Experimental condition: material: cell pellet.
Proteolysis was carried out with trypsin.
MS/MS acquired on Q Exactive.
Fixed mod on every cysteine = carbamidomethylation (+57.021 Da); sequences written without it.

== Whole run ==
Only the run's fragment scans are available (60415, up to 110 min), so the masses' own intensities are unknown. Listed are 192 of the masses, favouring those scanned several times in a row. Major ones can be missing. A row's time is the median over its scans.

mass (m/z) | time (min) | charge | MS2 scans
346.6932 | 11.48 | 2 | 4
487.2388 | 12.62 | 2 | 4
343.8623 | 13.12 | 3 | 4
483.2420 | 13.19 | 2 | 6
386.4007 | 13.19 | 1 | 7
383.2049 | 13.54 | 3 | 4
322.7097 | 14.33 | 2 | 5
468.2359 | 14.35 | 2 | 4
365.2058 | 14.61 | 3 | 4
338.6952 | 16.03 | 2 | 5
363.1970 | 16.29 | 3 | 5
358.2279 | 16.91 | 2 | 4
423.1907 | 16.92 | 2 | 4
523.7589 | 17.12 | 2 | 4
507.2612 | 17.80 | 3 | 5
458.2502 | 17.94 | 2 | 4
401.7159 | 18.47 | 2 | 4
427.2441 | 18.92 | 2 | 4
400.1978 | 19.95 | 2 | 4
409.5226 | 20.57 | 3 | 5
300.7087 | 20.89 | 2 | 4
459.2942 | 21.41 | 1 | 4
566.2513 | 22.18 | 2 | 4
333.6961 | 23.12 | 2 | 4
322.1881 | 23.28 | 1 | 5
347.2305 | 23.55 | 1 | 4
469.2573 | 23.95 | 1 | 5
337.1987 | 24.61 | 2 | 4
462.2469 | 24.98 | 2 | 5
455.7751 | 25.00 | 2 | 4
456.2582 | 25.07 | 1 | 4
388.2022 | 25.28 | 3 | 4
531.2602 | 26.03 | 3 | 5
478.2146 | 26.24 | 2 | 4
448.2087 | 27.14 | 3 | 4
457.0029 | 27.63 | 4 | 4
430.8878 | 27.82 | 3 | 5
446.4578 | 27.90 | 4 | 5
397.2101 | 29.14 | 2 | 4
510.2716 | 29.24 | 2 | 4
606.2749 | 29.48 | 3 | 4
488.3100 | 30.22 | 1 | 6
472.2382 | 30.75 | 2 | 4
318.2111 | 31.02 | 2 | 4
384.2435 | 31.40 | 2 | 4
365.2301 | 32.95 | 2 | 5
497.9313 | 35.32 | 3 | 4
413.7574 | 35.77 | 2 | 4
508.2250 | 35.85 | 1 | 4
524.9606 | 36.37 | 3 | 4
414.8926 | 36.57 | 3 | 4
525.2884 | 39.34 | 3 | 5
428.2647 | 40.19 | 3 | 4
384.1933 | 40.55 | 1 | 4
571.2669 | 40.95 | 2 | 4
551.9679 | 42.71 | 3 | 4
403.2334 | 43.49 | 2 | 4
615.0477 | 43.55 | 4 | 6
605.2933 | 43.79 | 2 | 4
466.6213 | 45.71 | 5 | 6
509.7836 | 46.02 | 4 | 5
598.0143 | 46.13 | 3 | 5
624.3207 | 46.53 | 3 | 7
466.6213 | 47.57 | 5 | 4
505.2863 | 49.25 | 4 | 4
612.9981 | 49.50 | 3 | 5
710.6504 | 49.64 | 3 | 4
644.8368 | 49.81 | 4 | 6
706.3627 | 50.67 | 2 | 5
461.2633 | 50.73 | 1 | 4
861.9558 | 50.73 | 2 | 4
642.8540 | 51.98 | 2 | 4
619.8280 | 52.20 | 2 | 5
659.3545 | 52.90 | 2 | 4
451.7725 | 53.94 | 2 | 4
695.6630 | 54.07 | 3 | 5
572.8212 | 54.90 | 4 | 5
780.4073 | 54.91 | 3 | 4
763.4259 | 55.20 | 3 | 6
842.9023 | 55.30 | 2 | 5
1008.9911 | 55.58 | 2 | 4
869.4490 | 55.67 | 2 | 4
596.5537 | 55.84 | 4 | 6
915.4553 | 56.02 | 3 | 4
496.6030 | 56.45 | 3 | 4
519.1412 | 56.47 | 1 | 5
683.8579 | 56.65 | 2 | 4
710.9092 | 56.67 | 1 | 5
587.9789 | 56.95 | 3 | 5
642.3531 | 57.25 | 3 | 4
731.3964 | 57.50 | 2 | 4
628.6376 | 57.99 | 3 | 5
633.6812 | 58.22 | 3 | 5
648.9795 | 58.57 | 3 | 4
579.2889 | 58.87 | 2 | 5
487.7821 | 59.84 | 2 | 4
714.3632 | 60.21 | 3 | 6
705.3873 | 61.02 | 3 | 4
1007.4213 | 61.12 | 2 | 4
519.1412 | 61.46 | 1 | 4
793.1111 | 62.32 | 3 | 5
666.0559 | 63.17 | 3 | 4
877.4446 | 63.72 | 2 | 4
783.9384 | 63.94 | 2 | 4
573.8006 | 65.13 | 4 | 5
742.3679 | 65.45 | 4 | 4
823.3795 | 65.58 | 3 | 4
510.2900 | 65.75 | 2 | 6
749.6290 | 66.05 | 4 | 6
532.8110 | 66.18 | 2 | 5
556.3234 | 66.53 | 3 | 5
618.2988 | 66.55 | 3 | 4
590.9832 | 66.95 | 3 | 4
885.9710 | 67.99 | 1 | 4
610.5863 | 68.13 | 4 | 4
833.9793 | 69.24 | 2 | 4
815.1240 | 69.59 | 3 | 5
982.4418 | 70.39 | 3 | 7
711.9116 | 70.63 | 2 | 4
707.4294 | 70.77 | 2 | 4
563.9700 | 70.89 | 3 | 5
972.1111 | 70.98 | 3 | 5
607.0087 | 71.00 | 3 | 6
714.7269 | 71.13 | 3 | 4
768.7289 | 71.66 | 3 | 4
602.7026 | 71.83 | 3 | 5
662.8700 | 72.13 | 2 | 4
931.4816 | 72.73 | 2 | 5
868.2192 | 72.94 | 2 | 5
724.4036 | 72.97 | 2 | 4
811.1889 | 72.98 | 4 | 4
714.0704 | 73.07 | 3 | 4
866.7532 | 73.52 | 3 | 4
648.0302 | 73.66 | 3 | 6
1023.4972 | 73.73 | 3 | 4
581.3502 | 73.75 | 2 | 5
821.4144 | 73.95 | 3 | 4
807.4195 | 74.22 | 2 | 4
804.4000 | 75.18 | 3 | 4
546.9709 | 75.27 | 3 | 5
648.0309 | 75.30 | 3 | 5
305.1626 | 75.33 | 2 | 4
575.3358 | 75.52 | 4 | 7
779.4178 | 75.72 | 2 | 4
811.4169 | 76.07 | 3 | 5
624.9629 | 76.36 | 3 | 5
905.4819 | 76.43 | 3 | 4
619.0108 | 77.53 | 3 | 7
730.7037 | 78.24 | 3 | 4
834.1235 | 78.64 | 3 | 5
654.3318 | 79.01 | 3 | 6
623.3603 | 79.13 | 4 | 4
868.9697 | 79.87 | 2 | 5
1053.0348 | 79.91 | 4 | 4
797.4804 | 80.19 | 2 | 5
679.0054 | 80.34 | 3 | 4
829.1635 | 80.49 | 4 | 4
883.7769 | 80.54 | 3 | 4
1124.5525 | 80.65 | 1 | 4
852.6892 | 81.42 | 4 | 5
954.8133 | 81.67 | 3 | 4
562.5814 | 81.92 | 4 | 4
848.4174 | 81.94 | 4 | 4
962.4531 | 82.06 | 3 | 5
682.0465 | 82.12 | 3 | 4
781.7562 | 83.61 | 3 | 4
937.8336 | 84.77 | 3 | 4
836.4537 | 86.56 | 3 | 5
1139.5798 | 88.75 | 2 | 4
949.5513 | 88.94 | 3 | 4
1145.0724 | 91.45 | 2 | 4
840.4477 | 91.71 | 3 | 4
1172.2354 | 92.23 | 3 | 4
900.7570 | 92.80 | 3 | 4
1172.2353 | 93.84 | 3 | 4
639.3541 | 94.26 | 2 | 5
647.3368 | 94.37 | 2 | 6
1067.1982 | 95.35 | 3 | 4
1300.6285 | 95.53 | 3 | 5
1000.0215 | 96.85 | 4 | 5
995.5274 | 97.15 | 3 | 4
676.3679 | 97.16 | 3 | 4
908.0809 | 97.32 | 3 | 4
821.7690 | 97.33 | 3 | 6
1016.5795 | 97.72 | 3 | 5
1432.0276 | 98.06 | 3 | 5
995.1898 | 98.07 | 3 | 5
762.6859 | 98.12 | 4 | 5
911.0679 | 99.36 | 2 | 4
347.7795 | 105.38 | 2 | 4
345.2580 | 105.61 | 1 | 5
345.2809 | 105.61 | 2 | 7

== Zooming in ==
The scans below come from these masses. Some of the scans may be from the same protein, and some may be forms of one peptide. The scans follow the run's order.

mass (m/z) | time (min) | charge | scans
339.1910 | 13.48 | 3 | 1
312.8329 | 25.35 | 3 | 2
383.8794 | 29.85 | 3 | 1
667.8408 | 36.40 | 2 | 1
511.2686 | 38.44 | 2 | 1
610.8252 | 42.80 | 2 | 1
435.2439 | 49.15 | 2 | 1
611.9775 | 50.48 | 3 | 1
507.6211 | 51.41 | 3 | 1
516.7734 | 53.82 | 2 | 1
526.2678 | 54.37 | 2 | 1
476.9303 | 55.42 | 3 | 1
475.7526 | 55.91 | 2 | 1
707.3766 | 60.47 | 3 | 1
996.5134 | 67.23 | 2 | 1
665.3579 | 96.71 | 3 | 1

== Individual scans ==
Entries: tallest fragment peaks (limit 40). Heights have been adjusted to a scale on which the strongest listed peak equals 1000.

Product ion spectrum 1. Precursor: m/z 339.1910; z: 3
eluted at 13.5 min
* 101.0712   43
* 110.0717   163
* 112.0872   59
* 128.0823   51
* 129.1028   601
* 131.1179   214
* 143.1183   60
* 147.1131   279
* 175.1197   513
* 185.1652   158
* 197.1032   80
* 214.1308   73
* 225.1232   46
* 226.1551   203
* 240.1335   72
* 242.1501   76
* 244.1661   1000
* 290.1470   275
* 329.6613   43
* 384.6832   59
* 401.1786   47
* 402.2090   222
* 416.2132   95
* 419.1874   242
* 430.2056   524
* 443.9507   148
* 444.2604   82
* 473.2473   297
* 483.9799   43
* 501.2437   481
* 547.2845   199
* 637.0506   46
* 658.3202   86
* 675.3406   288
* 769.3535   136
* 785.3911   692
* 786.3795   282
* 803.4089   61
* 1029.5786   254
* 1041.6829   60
Peptide matches:
  VLQQKEDR | very high, 99%
Source protein: Tetratricopeptide repeat protein (FUT82_11680, A0AAE6IV90, Treponema phagedenis)
Peak identities: 175.12 [y1]; 290.15 [y2]; 419.19 [y3]; 547.28 [y4]; 675.34 [y5]; 803.41 [y6]; 402.21 [y6++]; 401.18 [y3-H2O]; 658.32 [y5-NH3]; 329.66 [y5-NH3++]; 785.39 [y6-H2O]; 786.38 [y6-NH3]; 185.17 [a2]; 101.07 [imm Q]; 112.09 [imm R-NH3]

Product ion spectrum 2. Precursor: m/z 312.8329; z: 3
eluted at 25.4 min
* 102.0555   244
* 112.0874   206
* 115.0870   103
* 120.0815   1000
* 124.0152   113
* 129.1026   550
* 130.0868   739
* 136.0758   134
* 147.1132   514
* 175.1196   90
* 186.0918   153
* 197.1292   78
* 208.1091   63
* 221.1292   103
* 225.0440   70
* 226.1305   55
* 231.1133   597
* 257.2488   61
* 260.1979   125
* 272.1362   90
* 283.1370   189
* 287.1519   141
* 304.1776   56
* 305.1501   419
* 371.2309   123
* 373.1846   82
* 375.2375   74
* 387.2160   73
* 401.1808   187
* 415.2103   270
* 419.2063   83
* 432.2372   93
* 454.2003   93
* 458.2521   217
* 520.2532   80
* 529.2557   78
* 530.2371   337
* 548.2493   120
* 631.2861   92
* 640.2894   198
Peptide matches:
  EFRDELK | moderate, 70%
Source protein: Tetratricopeptide repeat protein (FUT82_11680, A0AAE6IV90, Treponema phagedenis), if the peptide is right
Peak identities: 147.11 [y1]; 260.20 [y2]; 548.25 [b4]; 129.10 [y1-H2O]; 130.09 [y1-NH3]; 371.23 [y3-H2O]; 415.21 [b3-H2O]; 208.11 [b3-H2O++]; 530.24 [b4-H2O]; 102.06 [a1]; 520.25 [a4]; 272.14 [internal-RD]; 304.18 [internal-FR]; 401.18 [internal-RDE]; 419.21 [internal-FRD]; 112.09 [imm R-NH3]; 120.08 [imm F]

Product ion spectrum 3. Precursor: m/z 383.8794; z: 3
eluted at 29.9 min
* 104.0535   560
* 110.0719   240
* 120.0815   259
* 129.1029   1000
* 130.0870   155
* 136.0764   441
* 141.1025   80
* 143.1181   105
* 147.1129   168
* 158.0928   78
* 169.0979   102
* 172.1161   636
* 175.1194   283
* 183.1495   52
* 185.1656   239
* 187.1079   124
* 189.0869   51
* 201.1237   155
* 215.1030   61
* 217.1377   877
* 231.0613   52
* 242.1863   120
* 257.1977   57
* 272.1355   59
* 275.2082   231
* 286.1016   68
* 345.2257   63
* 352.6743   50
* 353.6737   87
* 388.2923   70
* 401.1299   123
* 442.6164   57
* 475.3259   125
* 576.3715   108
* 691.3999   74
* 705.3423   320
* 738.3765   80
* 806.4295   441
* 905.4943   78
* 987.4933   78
Peptide matches:
  MIVDDTSLKK | very high, 99%
Source protein: Tetratricopeptide repeat protein (FUT82_11680, A0AAE6IV90, Treponema phagedenis)
Peak identities: 147.11 [y1]; 275.21 [y2]; 388.29 [y3]; 475.33 [y4]; 576.37 [y5]; 691.40 [y6]; 806.43 [y7]; 905.49 [y8]; 129.10 [y1-H2O]; 130.09 [y1-NH3]; 257.20 [y2-H2O]; 217.14 [a2]; 104.05 [imm M]

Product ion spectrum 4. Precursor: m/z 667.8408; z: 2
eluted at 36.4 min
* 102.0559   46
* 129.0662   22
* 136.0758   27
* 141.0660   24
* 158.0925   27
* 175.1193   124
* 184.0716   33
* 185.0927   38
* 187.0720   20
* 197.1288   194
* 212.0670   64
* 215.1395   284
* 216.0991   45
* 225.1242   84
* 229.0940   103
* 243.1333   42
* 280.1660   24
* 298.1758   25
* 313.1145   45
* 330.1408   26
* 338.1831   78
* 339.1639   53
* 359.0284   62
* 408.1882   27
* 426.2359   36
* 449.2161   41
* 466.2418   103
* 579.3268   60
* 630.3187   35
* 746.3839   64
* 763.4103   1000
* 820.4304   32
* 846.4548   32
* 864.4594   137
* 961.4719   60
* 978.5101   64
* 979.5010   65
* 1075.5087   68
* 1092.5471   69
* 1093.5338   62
Peptide matches:
  ELNNTPSIQYR | very high, 99%
Source protein: Tetratricopeptide repeat protein (FUT82_11680, A0AAE6IV90, Treponema phagedenis)
Peak identities: 175.12 [y1]; 338.18 [y2]; 466.24 [y3]; 579.33 [y4]; 763.41 [y6]; 864.46 [y7]; 978.51 [y8]; 1092.55 [y9]; 243.13 [b2]; 158.09 [y1-NH3]; 449.22 [y3-NH3]; 746.38 [y6-NH3]; 846.45 [y7-H2O]; 961.47 [y8-NH3]; 225.12 [b2-H2O]; 339.16 [b3-H2O]; 102.06 [a1]; 215.14 [a2]; 185.09 [internal-PS]; 216.10 [internal-NT]; 229.09 [internal-NN]; 280.17 [internal-PSI-H2O]; 298.18 [internal-PSI]; 330.14 [internal-NNT]; 426.24 [internal-PSIQ]; 136.08 [imm Y]

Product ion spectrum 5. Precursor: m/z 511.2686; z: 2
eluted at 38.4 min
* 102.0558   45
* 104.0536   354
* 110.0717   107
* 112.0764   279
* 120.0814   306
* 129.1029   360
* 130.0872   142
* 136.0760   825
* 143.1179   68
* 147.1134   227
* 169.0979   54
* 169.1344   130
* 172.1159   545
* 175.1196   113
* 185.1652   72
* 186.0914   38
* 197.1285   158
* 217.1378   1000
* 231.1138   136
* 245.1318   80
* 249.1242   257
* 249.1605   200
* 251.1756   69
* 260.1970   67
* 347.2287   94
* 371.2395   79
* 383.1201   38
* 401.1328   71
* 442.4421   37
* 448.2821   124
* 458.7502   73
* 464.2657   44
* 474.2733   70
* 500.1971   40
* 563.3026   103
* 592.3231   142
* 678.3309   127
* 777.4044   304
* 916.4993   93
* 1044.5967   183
Relative to scan 3, the neutral mass is about 128.09 Da lighter. Recurring here: that scan's y1. Moved by the same mass: that scan's y3 to 260.20 (y2 here), y4 to 347.23 (y3 here), y5 to 448.28 (y4 here), y6 to 563.30 (y5 here), y7 to 678.33 (y6 here).
Peptide matches:
  MIVDDTSLK | very high, 99%
Source protein: Tetratricopeptide repeat protein (FUT82_11680, A0AAE6IV90, Treponema phagedenis)
Peak identities: 147.11 [y1]; 260.20 [y2]; 347.23 [y3]; 448.28 [y4]; 563.30 [y5]; 678.33 [y6]; 777.40 [y7]; 245.13 [b2]; 129.10 [y1-H2O]; 130.09 [y1-NH3]; 217.14 [a2]; 104.05 [imm M]

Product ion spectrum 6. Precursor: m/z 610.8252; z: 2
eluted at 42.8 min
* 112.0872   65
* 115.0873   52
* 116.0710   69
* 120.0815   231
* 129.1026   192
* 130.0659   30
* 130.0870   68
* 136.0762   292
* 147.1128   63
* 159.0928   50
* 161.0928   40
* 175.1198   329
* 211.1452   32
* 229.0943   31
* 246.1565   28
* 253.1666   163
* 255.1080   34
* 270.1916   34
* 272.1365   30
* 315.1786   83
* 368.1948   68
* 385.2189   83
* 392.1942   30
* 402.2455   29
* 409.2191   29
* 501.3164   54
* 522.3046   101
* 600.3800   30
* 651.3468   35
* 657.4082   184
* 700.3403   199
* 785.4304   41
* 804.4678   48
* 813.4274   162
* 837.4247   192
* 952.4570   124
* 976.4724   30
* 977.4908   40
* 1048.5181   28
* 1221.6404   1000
Peptide matches:
  TSNNFGVVLNR | very high, 99%
Source protein: Tetratricopeptide repeat protein (FUT82_11680, A0AAE6IV90, Treponema phagedenis)
Peak identities: 175.12 [y1]; 402.25 [y3]; 501.32 [y4]; 600.38 [y5]; 657.41 [y6]; 804.47 [y7]; 272.14 [y2-NH3]; 385.22 [y3-NH3]; 161.09 [a2]; 112.09 [imm R-NH3]; 120.08 [imm F]
Further peaks fit a co-eluting peptide: LRDWELYAR [z=2] - 246.16 [y2]; 270.19 [b2]; 409.22 [y3]; 522.30 [y4]; 651.35 [y5]; 700.34 [b5]; 813.43 [b6]; 837.42 [y6]; 952.46 [y7]

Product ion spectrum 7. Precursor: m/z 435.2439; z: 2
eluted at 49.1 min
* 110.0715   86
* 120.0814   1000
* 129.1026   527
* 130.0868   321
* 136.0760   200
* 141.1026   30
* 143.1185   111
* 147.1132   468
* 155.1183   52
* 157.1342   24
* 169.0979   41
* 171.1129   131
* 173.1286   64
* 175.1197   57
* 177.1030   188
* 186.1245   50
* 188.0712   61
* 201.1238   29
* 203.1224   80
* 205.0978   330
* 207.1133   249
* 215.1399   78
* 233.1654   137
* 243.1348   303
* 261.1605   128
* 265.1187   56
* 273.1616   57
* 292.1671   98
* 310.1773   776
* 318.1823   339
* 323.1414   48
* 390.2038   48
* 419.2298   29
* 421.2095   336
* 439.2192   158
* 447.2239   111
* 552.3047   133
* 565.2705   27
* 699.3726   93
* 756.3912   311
Peptide matches:
  IGFLEYK | very high, 99%
Source protein: Tetratricopeptide repeat protein (FUT82_11680, A0AAE6IV90, Treponema phagedenis)
Peak identities: 147.11 [y1]; 310.18 [y2]; 439.22 [y3]; 552.30 [y4]; 699.37 [y5]; 756.39 [y6]; 171.11 [b2]; 318.18 [b3]; 129.10 [y1-H2O]; 130.09 [y1-NH3]; 292.17 [y2-H2O]; 421.21 [y3-H2O]; 143.12 [a2]; 177.10 [internal-GF-CO]; 205.10 [internal-GF]; 215.14 [internal-LE-CO]; 233.17 [internal-FL-CO]; 243.13 [internal-LE]; 261.16 [internal-FL]; 390.20 [internal-FLE]; 447.22 [internal-GFLE]; 120.08 [imm F]; 136.08 [imm Y]

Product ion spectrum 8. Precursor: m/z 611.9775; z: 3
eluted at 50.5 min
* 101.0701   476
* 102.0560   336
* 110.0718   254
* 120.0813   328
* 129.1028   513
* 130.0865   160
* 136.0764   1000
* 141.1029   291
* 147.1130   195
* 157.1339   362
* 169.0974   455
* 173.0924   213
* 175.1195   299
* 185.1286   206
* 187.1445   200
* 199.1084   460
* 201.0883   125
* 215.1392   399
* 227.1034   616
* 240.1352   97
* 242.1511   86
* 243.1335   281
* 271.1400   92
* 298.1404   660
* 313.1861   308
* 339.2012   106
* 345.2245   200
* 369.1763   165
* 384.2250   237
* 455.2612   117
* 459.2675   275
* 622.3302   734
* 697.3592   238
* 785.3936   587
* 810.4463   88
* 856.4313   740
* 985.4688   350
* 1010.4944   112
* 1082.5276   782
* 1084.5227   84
Peptide matches:
  ALQAAPAEPEAYYNLGR | very high, 99%
Source protein: Tetratricopeptide repeat protein (FUT82_11680, A0AAE6IV90, Treponema phagedenis)
Peak identities: 175.12 [y1]; 345.22 [y3]; 459.27 [y4]; 622.33 [y5]; 785.39 [y6]; 856.43 [y7]; 985.47 [y8]; 1082.53 [y9]; 185.13 [b2]; 313.19 [b3]; 384.23 [b4]; 455.26 [b5]; 157.13 [a2]; 141.10 [internal-AP-CO]; 169.10 [internal-AP]; 173.09 [internal-AE-CO]; 199.11 [internal-EP-CO]; 201.09 [internal-AE]; 227.10 [internal-EP]; 240.14 [internal-AAP]; 242.15 [internal-LQ]; 271.14 [internal-QAA]; 298.14 [internal-PAE]; 369.18 [internal-APAE]; 101.07 [imm Q]; 102.06 [imm E]; 136.08 [imm Y]

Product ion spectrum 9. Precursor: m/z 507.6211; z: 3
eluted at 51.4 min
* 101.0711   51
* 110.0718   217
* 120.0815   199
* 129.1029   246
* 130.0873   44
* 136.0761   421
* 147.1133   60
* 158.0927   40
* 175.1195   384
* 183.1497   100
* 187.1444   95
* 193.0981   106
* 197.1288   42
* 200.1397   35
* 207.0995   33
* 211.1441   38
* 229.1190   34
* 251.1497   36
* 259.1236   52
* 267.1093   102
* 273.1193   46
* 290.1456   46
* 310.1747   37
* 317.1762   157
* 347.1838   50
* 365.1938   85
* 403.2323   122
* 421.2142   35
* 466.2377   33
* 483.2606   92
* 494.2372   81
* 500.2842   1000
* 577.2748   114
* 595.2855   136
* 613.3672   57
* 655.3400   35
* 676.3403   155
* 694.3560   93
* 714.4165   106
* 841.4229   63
Peptide matches:
  NLHETVLTLPLDR | very high, 99%
Source protein: Hydrolase, TatD family (FUT82_06230, A0A0B7GR35, Treponema phagedenis)
Peak identities: 175.12 [y1]; 290.15 [y2]; 403.23 [y3]; 500.28 [y4]; 613.37 [y5]; 714.42 [y6]; 365.19 [b3]; 494.24 [b4]; 595.29 [b5]; 694.36 [b6]; 158.09 [y1-NH3]; 273.12 [y2-NH3]; 483.26 [y4-NH3]; 347.18 [b3-H2O]; 577.27 [b5-H2O]; 676.34 [b6-H2O]; 200.14 [a2]; 183.15 [internal-LP-CO]; 211.14 [internal-LP]; 229.12 [internal-LD]; 251.15 [internal-LH]; 267.11 [internal-HE]; 110.07 [imm H]

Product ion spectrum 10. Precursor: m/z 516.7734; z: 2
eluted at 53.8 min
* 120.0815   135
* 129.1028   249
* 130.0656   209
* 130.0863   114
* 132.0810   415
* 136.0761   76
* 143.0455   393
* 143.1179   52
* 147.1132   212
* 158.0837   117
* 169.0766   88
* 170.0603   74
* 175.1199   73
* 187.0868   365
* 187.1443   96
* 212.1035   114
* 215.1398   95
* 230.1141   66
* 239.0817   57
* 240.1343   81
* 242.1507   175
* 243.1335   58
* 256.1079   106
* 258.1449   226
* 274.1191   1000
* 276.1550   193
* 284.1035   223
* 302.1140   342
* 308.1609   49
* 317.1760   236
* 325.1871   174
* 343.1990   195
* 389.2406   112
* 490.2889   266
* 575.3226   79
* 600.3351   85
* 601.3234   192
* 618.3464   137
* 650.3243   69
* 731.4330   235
Peptide matches:
  DWIQTIEK | very high, 99%
Source protein: Hydrolase, TatD family (FUT82_06230, A0A0B7GR35, Treponema phagedenis)
Peak identities: 147.11 [y1]; 276.16 [y2]; 389.24 [y3]; 490.29 [y4]; 618.35 [y5]; 731.43 [y6]; 302.11 [b2]; 129.10 [y1-H2O]; 130.09 [y1-NH3]; 258.14 [y2-H2O]; 600.34 [y5-H2O]; 601.32 [y5-NH3]; 284.10 [b2-H2O]; 274.12 [a2]; 187.14 [internal-TI-CO]; 212.10 [internal-QT-H2O]; 215.14 [internal-TI]; 230.11 [internal-QT]; 242.15 [internal-IQ]; 243.13 [internal-IE]; 325.19 [internal-IQT-H2O]; 343.20 [internal-IQT]

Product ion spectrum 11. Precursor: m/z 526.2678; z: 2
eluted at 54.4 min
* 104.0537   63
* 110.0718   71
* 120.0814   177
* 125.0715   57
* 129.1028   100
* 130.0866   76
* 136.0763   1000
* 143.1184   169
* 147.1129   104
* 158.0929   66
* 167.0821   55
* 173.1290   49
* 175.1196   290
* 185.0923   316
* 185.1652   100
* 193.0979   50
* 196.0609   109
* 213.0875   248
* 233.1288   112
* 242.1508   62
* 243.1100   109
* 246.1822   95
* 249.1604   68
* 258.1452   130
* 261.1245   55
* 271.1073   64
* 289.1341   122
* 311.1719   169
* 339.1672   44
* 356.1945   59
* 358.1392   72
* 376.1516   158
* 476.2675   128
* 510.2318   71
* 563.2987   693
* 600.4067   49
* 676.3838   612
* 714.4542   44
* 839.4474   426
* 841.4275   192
Peptide matches:
  DPYLSGLMR | very high, 99%
Source protein: Tetratricopeptide repeat protein (FUT82_11680, A0AAE6IV90, Treponema phagedenis)
Peak identities: 175.12 [y1]; 476.27 [y4]; 563.30 [y5]; 676.38 [y6]; 839.45 [y7]; 213.09 [b2]; 376.15 [b3]; 158.09 [y1-NH3]; 289.13 [y2-NH3]; 358.14 [b3-H2O]; 185.09 [a2]; 233.13 [internal-PY-CO]; 258.15 [internal-LSG]; 261.12 [internal-PY]; 104.05 [imm M]; 136.08 [imm Y]

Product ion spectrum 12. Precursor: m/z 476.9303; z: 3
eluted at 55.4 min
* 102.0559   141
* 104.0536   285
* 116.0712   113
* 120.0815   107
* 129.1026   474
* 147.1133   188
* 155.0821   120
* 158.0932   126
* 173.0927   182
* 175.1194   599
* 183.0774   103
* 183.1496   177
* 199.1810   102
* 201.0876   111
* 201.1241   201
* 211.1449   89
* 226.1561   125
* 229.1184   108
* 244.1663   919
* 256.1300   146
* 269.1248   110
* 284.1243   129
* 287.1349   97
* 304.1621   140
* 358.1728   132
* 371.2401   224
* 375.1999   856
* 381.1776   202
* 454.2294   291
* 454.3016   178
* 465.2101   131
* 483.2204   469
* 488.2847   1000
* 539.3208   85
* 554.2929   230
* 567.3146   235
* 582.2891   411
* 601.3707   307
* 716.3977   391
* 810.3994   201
Peptide matches:
  EAGKDVLDILAER | very high, 99%
Source protein: Hydrolase, TatD family (FUT82_06230, A0A0B7GR35, Treponema phagedenis)
Peak identities: 175.12 [y1]; 304.16 [y2]; 375.20 [y3]; 488.28 [y4]; 601.37 [y5]; 716.40 [y6]; 201.09 [b2]; 158.09 [y1-NH3]; 287.13 [y2-NH3]; 358.17 [y3-NH3]; 183.08 [b2-H2O]; 483.22 [b5-H2O]; 582.29 [b6-H2O]; 810.40 [b8-H2O]; 102.06 [a1]; 173.09 [a2]; 201.12 [internal-LD-CO]; 229.12 [internal-LD]

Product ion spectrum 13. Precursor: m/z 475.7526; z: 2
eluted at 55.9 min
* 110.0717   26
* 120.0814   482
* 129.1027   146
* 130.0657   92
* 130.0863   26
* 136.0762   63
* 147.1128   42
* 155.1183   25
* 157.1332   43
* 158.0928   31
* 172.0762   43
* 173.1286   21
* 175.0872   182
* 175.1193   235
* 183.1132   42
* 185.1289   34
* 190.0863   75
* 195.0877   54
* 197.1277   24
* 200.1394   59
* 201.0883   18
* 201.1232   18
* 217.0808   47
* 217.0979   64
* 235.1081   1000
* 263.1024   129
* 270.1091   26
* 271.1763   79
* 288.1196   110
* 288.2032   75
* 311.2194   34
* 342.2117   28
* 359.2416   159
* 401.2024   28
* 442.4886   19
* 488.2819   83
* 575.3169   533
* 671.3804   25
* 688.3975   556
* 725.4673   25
Peptide matches:
  DFLSEAIR | very high, 99%
Source protein: Tetratricopeptide repeat protein (FUT82_11680, A0AAE6IV90, Treponema phagedenis)
Peak identities: 175.12 [y1]; 288.20 [y2]; 359.24 [y3]; 488.28 [y4]; 575.32 [y5]; 688.40 [y6]; 263.10 [b2]; 158.09 [y1-NH3]; 271.18 [y2-NH3]; 342.21 [y3-NH3]; 671.38 [y6-NH3]; 235.11 [a2]; 157.13 [internal-AI-CO]; 173.13 [internal-LS-CO]; 183.11 [internal-LS-H2O]; 185.13 [internal-AI]; 201.09 [internal-EA]; 201.12 [internal-LS]; 217.08 [internal-SE]; 270.11 [internal-SEA-H2O]; 288.12 [internal-SEA]; 401.20 [internal-LSEA]; 120.08 [imm F]

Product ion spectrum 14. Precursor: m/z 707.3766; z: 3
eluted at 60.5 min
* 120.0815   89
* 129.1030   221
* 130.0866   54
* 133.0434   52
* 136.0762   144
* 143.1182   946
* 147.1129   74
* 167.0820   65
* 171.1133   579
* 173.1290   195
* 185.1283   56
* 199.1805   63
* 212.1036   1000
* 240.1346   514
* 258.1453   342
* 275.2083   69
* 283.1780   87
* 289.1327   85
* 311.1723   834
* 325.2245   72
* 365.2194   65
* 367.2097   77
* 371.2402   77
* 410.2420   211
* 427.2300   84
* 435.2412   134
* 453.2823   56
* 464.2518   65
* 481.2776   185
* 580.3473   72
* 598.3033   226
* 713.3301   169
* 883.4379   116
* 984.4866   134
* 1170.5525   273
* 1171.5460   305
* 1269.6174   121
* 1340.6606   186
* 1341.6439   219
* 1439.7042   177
Peptide matches:
  GLSLPNVVAVGETGLDYCKK | very high, 99%
Source protein: Hydrolase, TatD family (FUT82_06230, A0A0B7GR35, Treponema phagedenis)
Peak identities: 147.11 [y1]; 275.21 [y2]; 435.24 [y3]; 598.30 [y4]; 713.33 [y5]; 883.44 [y7]; 984.49 [y8]; 1170.55 [y10]; 1269.62 [y11]; 1340.66 [y12]; 171.11 [b2]; 258.15 [b3]; 129.10 [y1-H2O]; 130.09 [y1-NH3]; 240.13 [b3-H2O]; 143.12 [a2]; 212.10 [internal-PN]; 289.13 [internal-CK]; 311.17 [internal-PNV]; 410.24 [internal-PNVV]; 481.28 [internal-PNVVA]; 580.35 [internal-PNVVAV]; 133.04 [imm C(cam)]; 136.08 [imm Y]; 1171.55 [y10 M+1]

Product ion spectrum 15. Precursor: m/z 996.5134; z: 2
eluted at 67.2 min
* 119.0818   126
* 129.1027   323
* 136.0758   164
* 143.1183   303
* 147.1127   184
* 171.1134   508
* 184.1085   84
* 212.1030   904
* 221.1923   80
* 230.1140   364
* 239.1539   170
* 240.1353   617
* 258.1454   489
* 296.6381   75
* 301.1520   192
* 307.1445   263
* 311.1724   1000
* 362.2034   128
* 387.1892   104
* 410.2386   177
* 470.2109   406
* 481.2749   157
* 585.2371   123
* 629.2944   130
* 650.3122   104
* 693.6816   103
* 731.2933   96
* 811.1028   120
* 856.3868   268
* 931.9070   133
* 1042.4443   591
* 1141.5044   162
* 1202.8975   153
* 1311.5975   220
Compared with scan 14, this peptide measures about 128.10 Da lighter. Recurring here: scan 14's b2, b3 and y1. Shifted by that mass: that scan's y3 to 307.14 (y2 here), y4 to 470.21 (y3 here), y5 to 585.24 (y4 here), y8 to 856.39 (y7 here), y10 to 1042.44 (y9 here).
Peptide matches:
  GLSLPNVVAVGETGLDYCK | very high, 99%
Source protein: Hydrolase, TatD family (FUT82_06230, A0A0B7GR35, Treponema phagedenis)
Peak identities: 147.11 [y1]; 307.14 [y2]; 470.21 [y3]; 585.24 [y4]; 856.39 [y7]; 1042.44 [y9]; 1141.50 [y10]; 171.11 [b2]; 258.15 [b3]; 129.10 [y1-H2O]; 240.14 [b3-H2O]; 143.12 [a2]; 184.11 [internal-PN-CO]; 212.10 [internal-PN]; 311.17 [internal-PNV]; 387.19 [internal-VGET]; 410.24 [internal-PNVV]; 481.27 [internal-PNVVA]; 136.08 [imm Y]

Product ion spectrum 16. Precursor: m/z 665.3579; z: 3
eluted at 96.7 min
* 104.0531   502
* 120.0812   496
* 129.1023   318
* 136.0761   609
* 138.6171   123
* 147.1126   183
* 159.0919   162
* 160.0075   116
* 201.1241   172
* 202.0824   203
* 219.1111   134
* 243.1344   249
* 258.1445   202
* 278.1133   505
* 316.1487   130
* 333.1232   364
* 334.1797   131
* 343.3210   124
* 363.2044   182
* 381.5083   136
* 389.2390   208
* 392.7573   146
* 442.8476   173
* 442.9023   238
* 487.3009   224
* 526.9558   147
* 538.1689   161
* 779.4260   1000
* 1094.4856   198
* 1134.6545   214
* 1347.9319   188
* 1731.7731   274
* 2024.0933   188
Peptide matches:
  NSMLVSDLIELGGYLLEK | high, 90%
Source protein: Tetratricopeptide repeat protein (FUT82_11680, A0AAE6IV90, Treponema phagedenis)
Peak identities: 147.11 [y1]; 389.24 [y3]; 779.43 [y7]; 202.08 [b2]; 333.12 [b3]; 129.10 [y1-H2O]; 258.14 [y2-H2O]; 243.13 [internal-IE]; 278.11 [internal-GGY]; 316.15 [internal-SDL]; 104.05 [imm M]; 136.08 [imm Y]

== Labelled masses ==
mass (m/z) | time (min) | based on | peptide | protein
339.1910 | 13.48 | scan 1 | VLQQKEDR | Tetratricopeptide repeat protein (A0AAE6IV90)
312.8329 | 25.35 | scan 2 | EFRDELK (uncertain) | Tetratricopeptide repeat protein (A0AAE6IV90), if the peptide is right
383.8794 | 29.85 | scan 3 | MIVDDTSLKK | Tetratricopeptide repeat protein (A0AAE6IV90)
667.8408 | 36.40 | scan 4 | ELNNTPSIQYR | Tetratricopeptide repeat protein (A0AAE6IV90)
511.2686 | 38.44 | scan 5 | MIVDDTSLK | Tetratricopeptide repeat protein (A0AAE6IV90)
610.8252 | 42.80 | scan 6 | TSNNFGVVLNR | Tetratricopeptide repeat protein (A0AAE6IV90)
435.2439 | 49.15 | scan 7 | IGFLEYK | Tetratricopeptide repeat protein (A0AAE6IV90)
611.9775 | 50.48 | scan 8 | ALQAAPAEPEAYYNLGR | Tetratricopeptide repeat protein (A0AAE6IV90)
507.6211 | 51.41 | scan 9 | NLHETVLTLPLDR | Hydrolase, TatD family (A0A0B7GR35)
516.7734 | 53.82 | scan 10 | DWIQTIEK | Hydrolase, TatD family (A0A0B7GR35)
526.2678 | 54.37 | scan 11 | DPYLSGLMR | Tetratricopeptide repeat protein (A0AAE6IV90)
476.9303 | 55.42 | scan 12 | EAGKDVLDILAER | Hydrolase, TatD family (A0A0B7GR35)
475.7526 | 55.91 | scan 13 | DFLSEAIR | Tetratricopeptide repeat protein (A0AAE6IV90)
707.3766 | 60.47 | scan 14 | GLSLPNVVAVGETGLDYCKK | Hydrolase, TatD family (A0A0B7GR35)
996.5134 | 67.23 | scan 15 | GLSLPNVVAVGETGLDYCK | Hydrolase, TatD family (A0A0B7GR35)
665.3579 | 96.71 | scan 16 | NSMLVSDLIELGGYLLEK | Tetratricopeptide repeat protein (A0AAE6IV90)

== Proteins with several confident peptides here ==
- Scans 1, 3, 4, 5, 6, 7, 8, 11, 13 and 16: 10 peptides of Tetratricopeptide repeat protein (FUT82_11680, A0AAE6IV90, Treponema phagedenis). These scans cover residues 476-485, 700-708, 730-747, 773-789, 802-809, 902-919, 999-1009 and 1084-1091 of its 1091 residues. Scan 2 may belong here too.
- Scans 9, 10, 12, 14 and 15: 5 peptides of Hydrolase, TatD family (FUT82_06230, A0A0B7GR35, Treponema phagedenis). These scans cover residues 75-102, 133-145 and 186-198 of its 257 residues.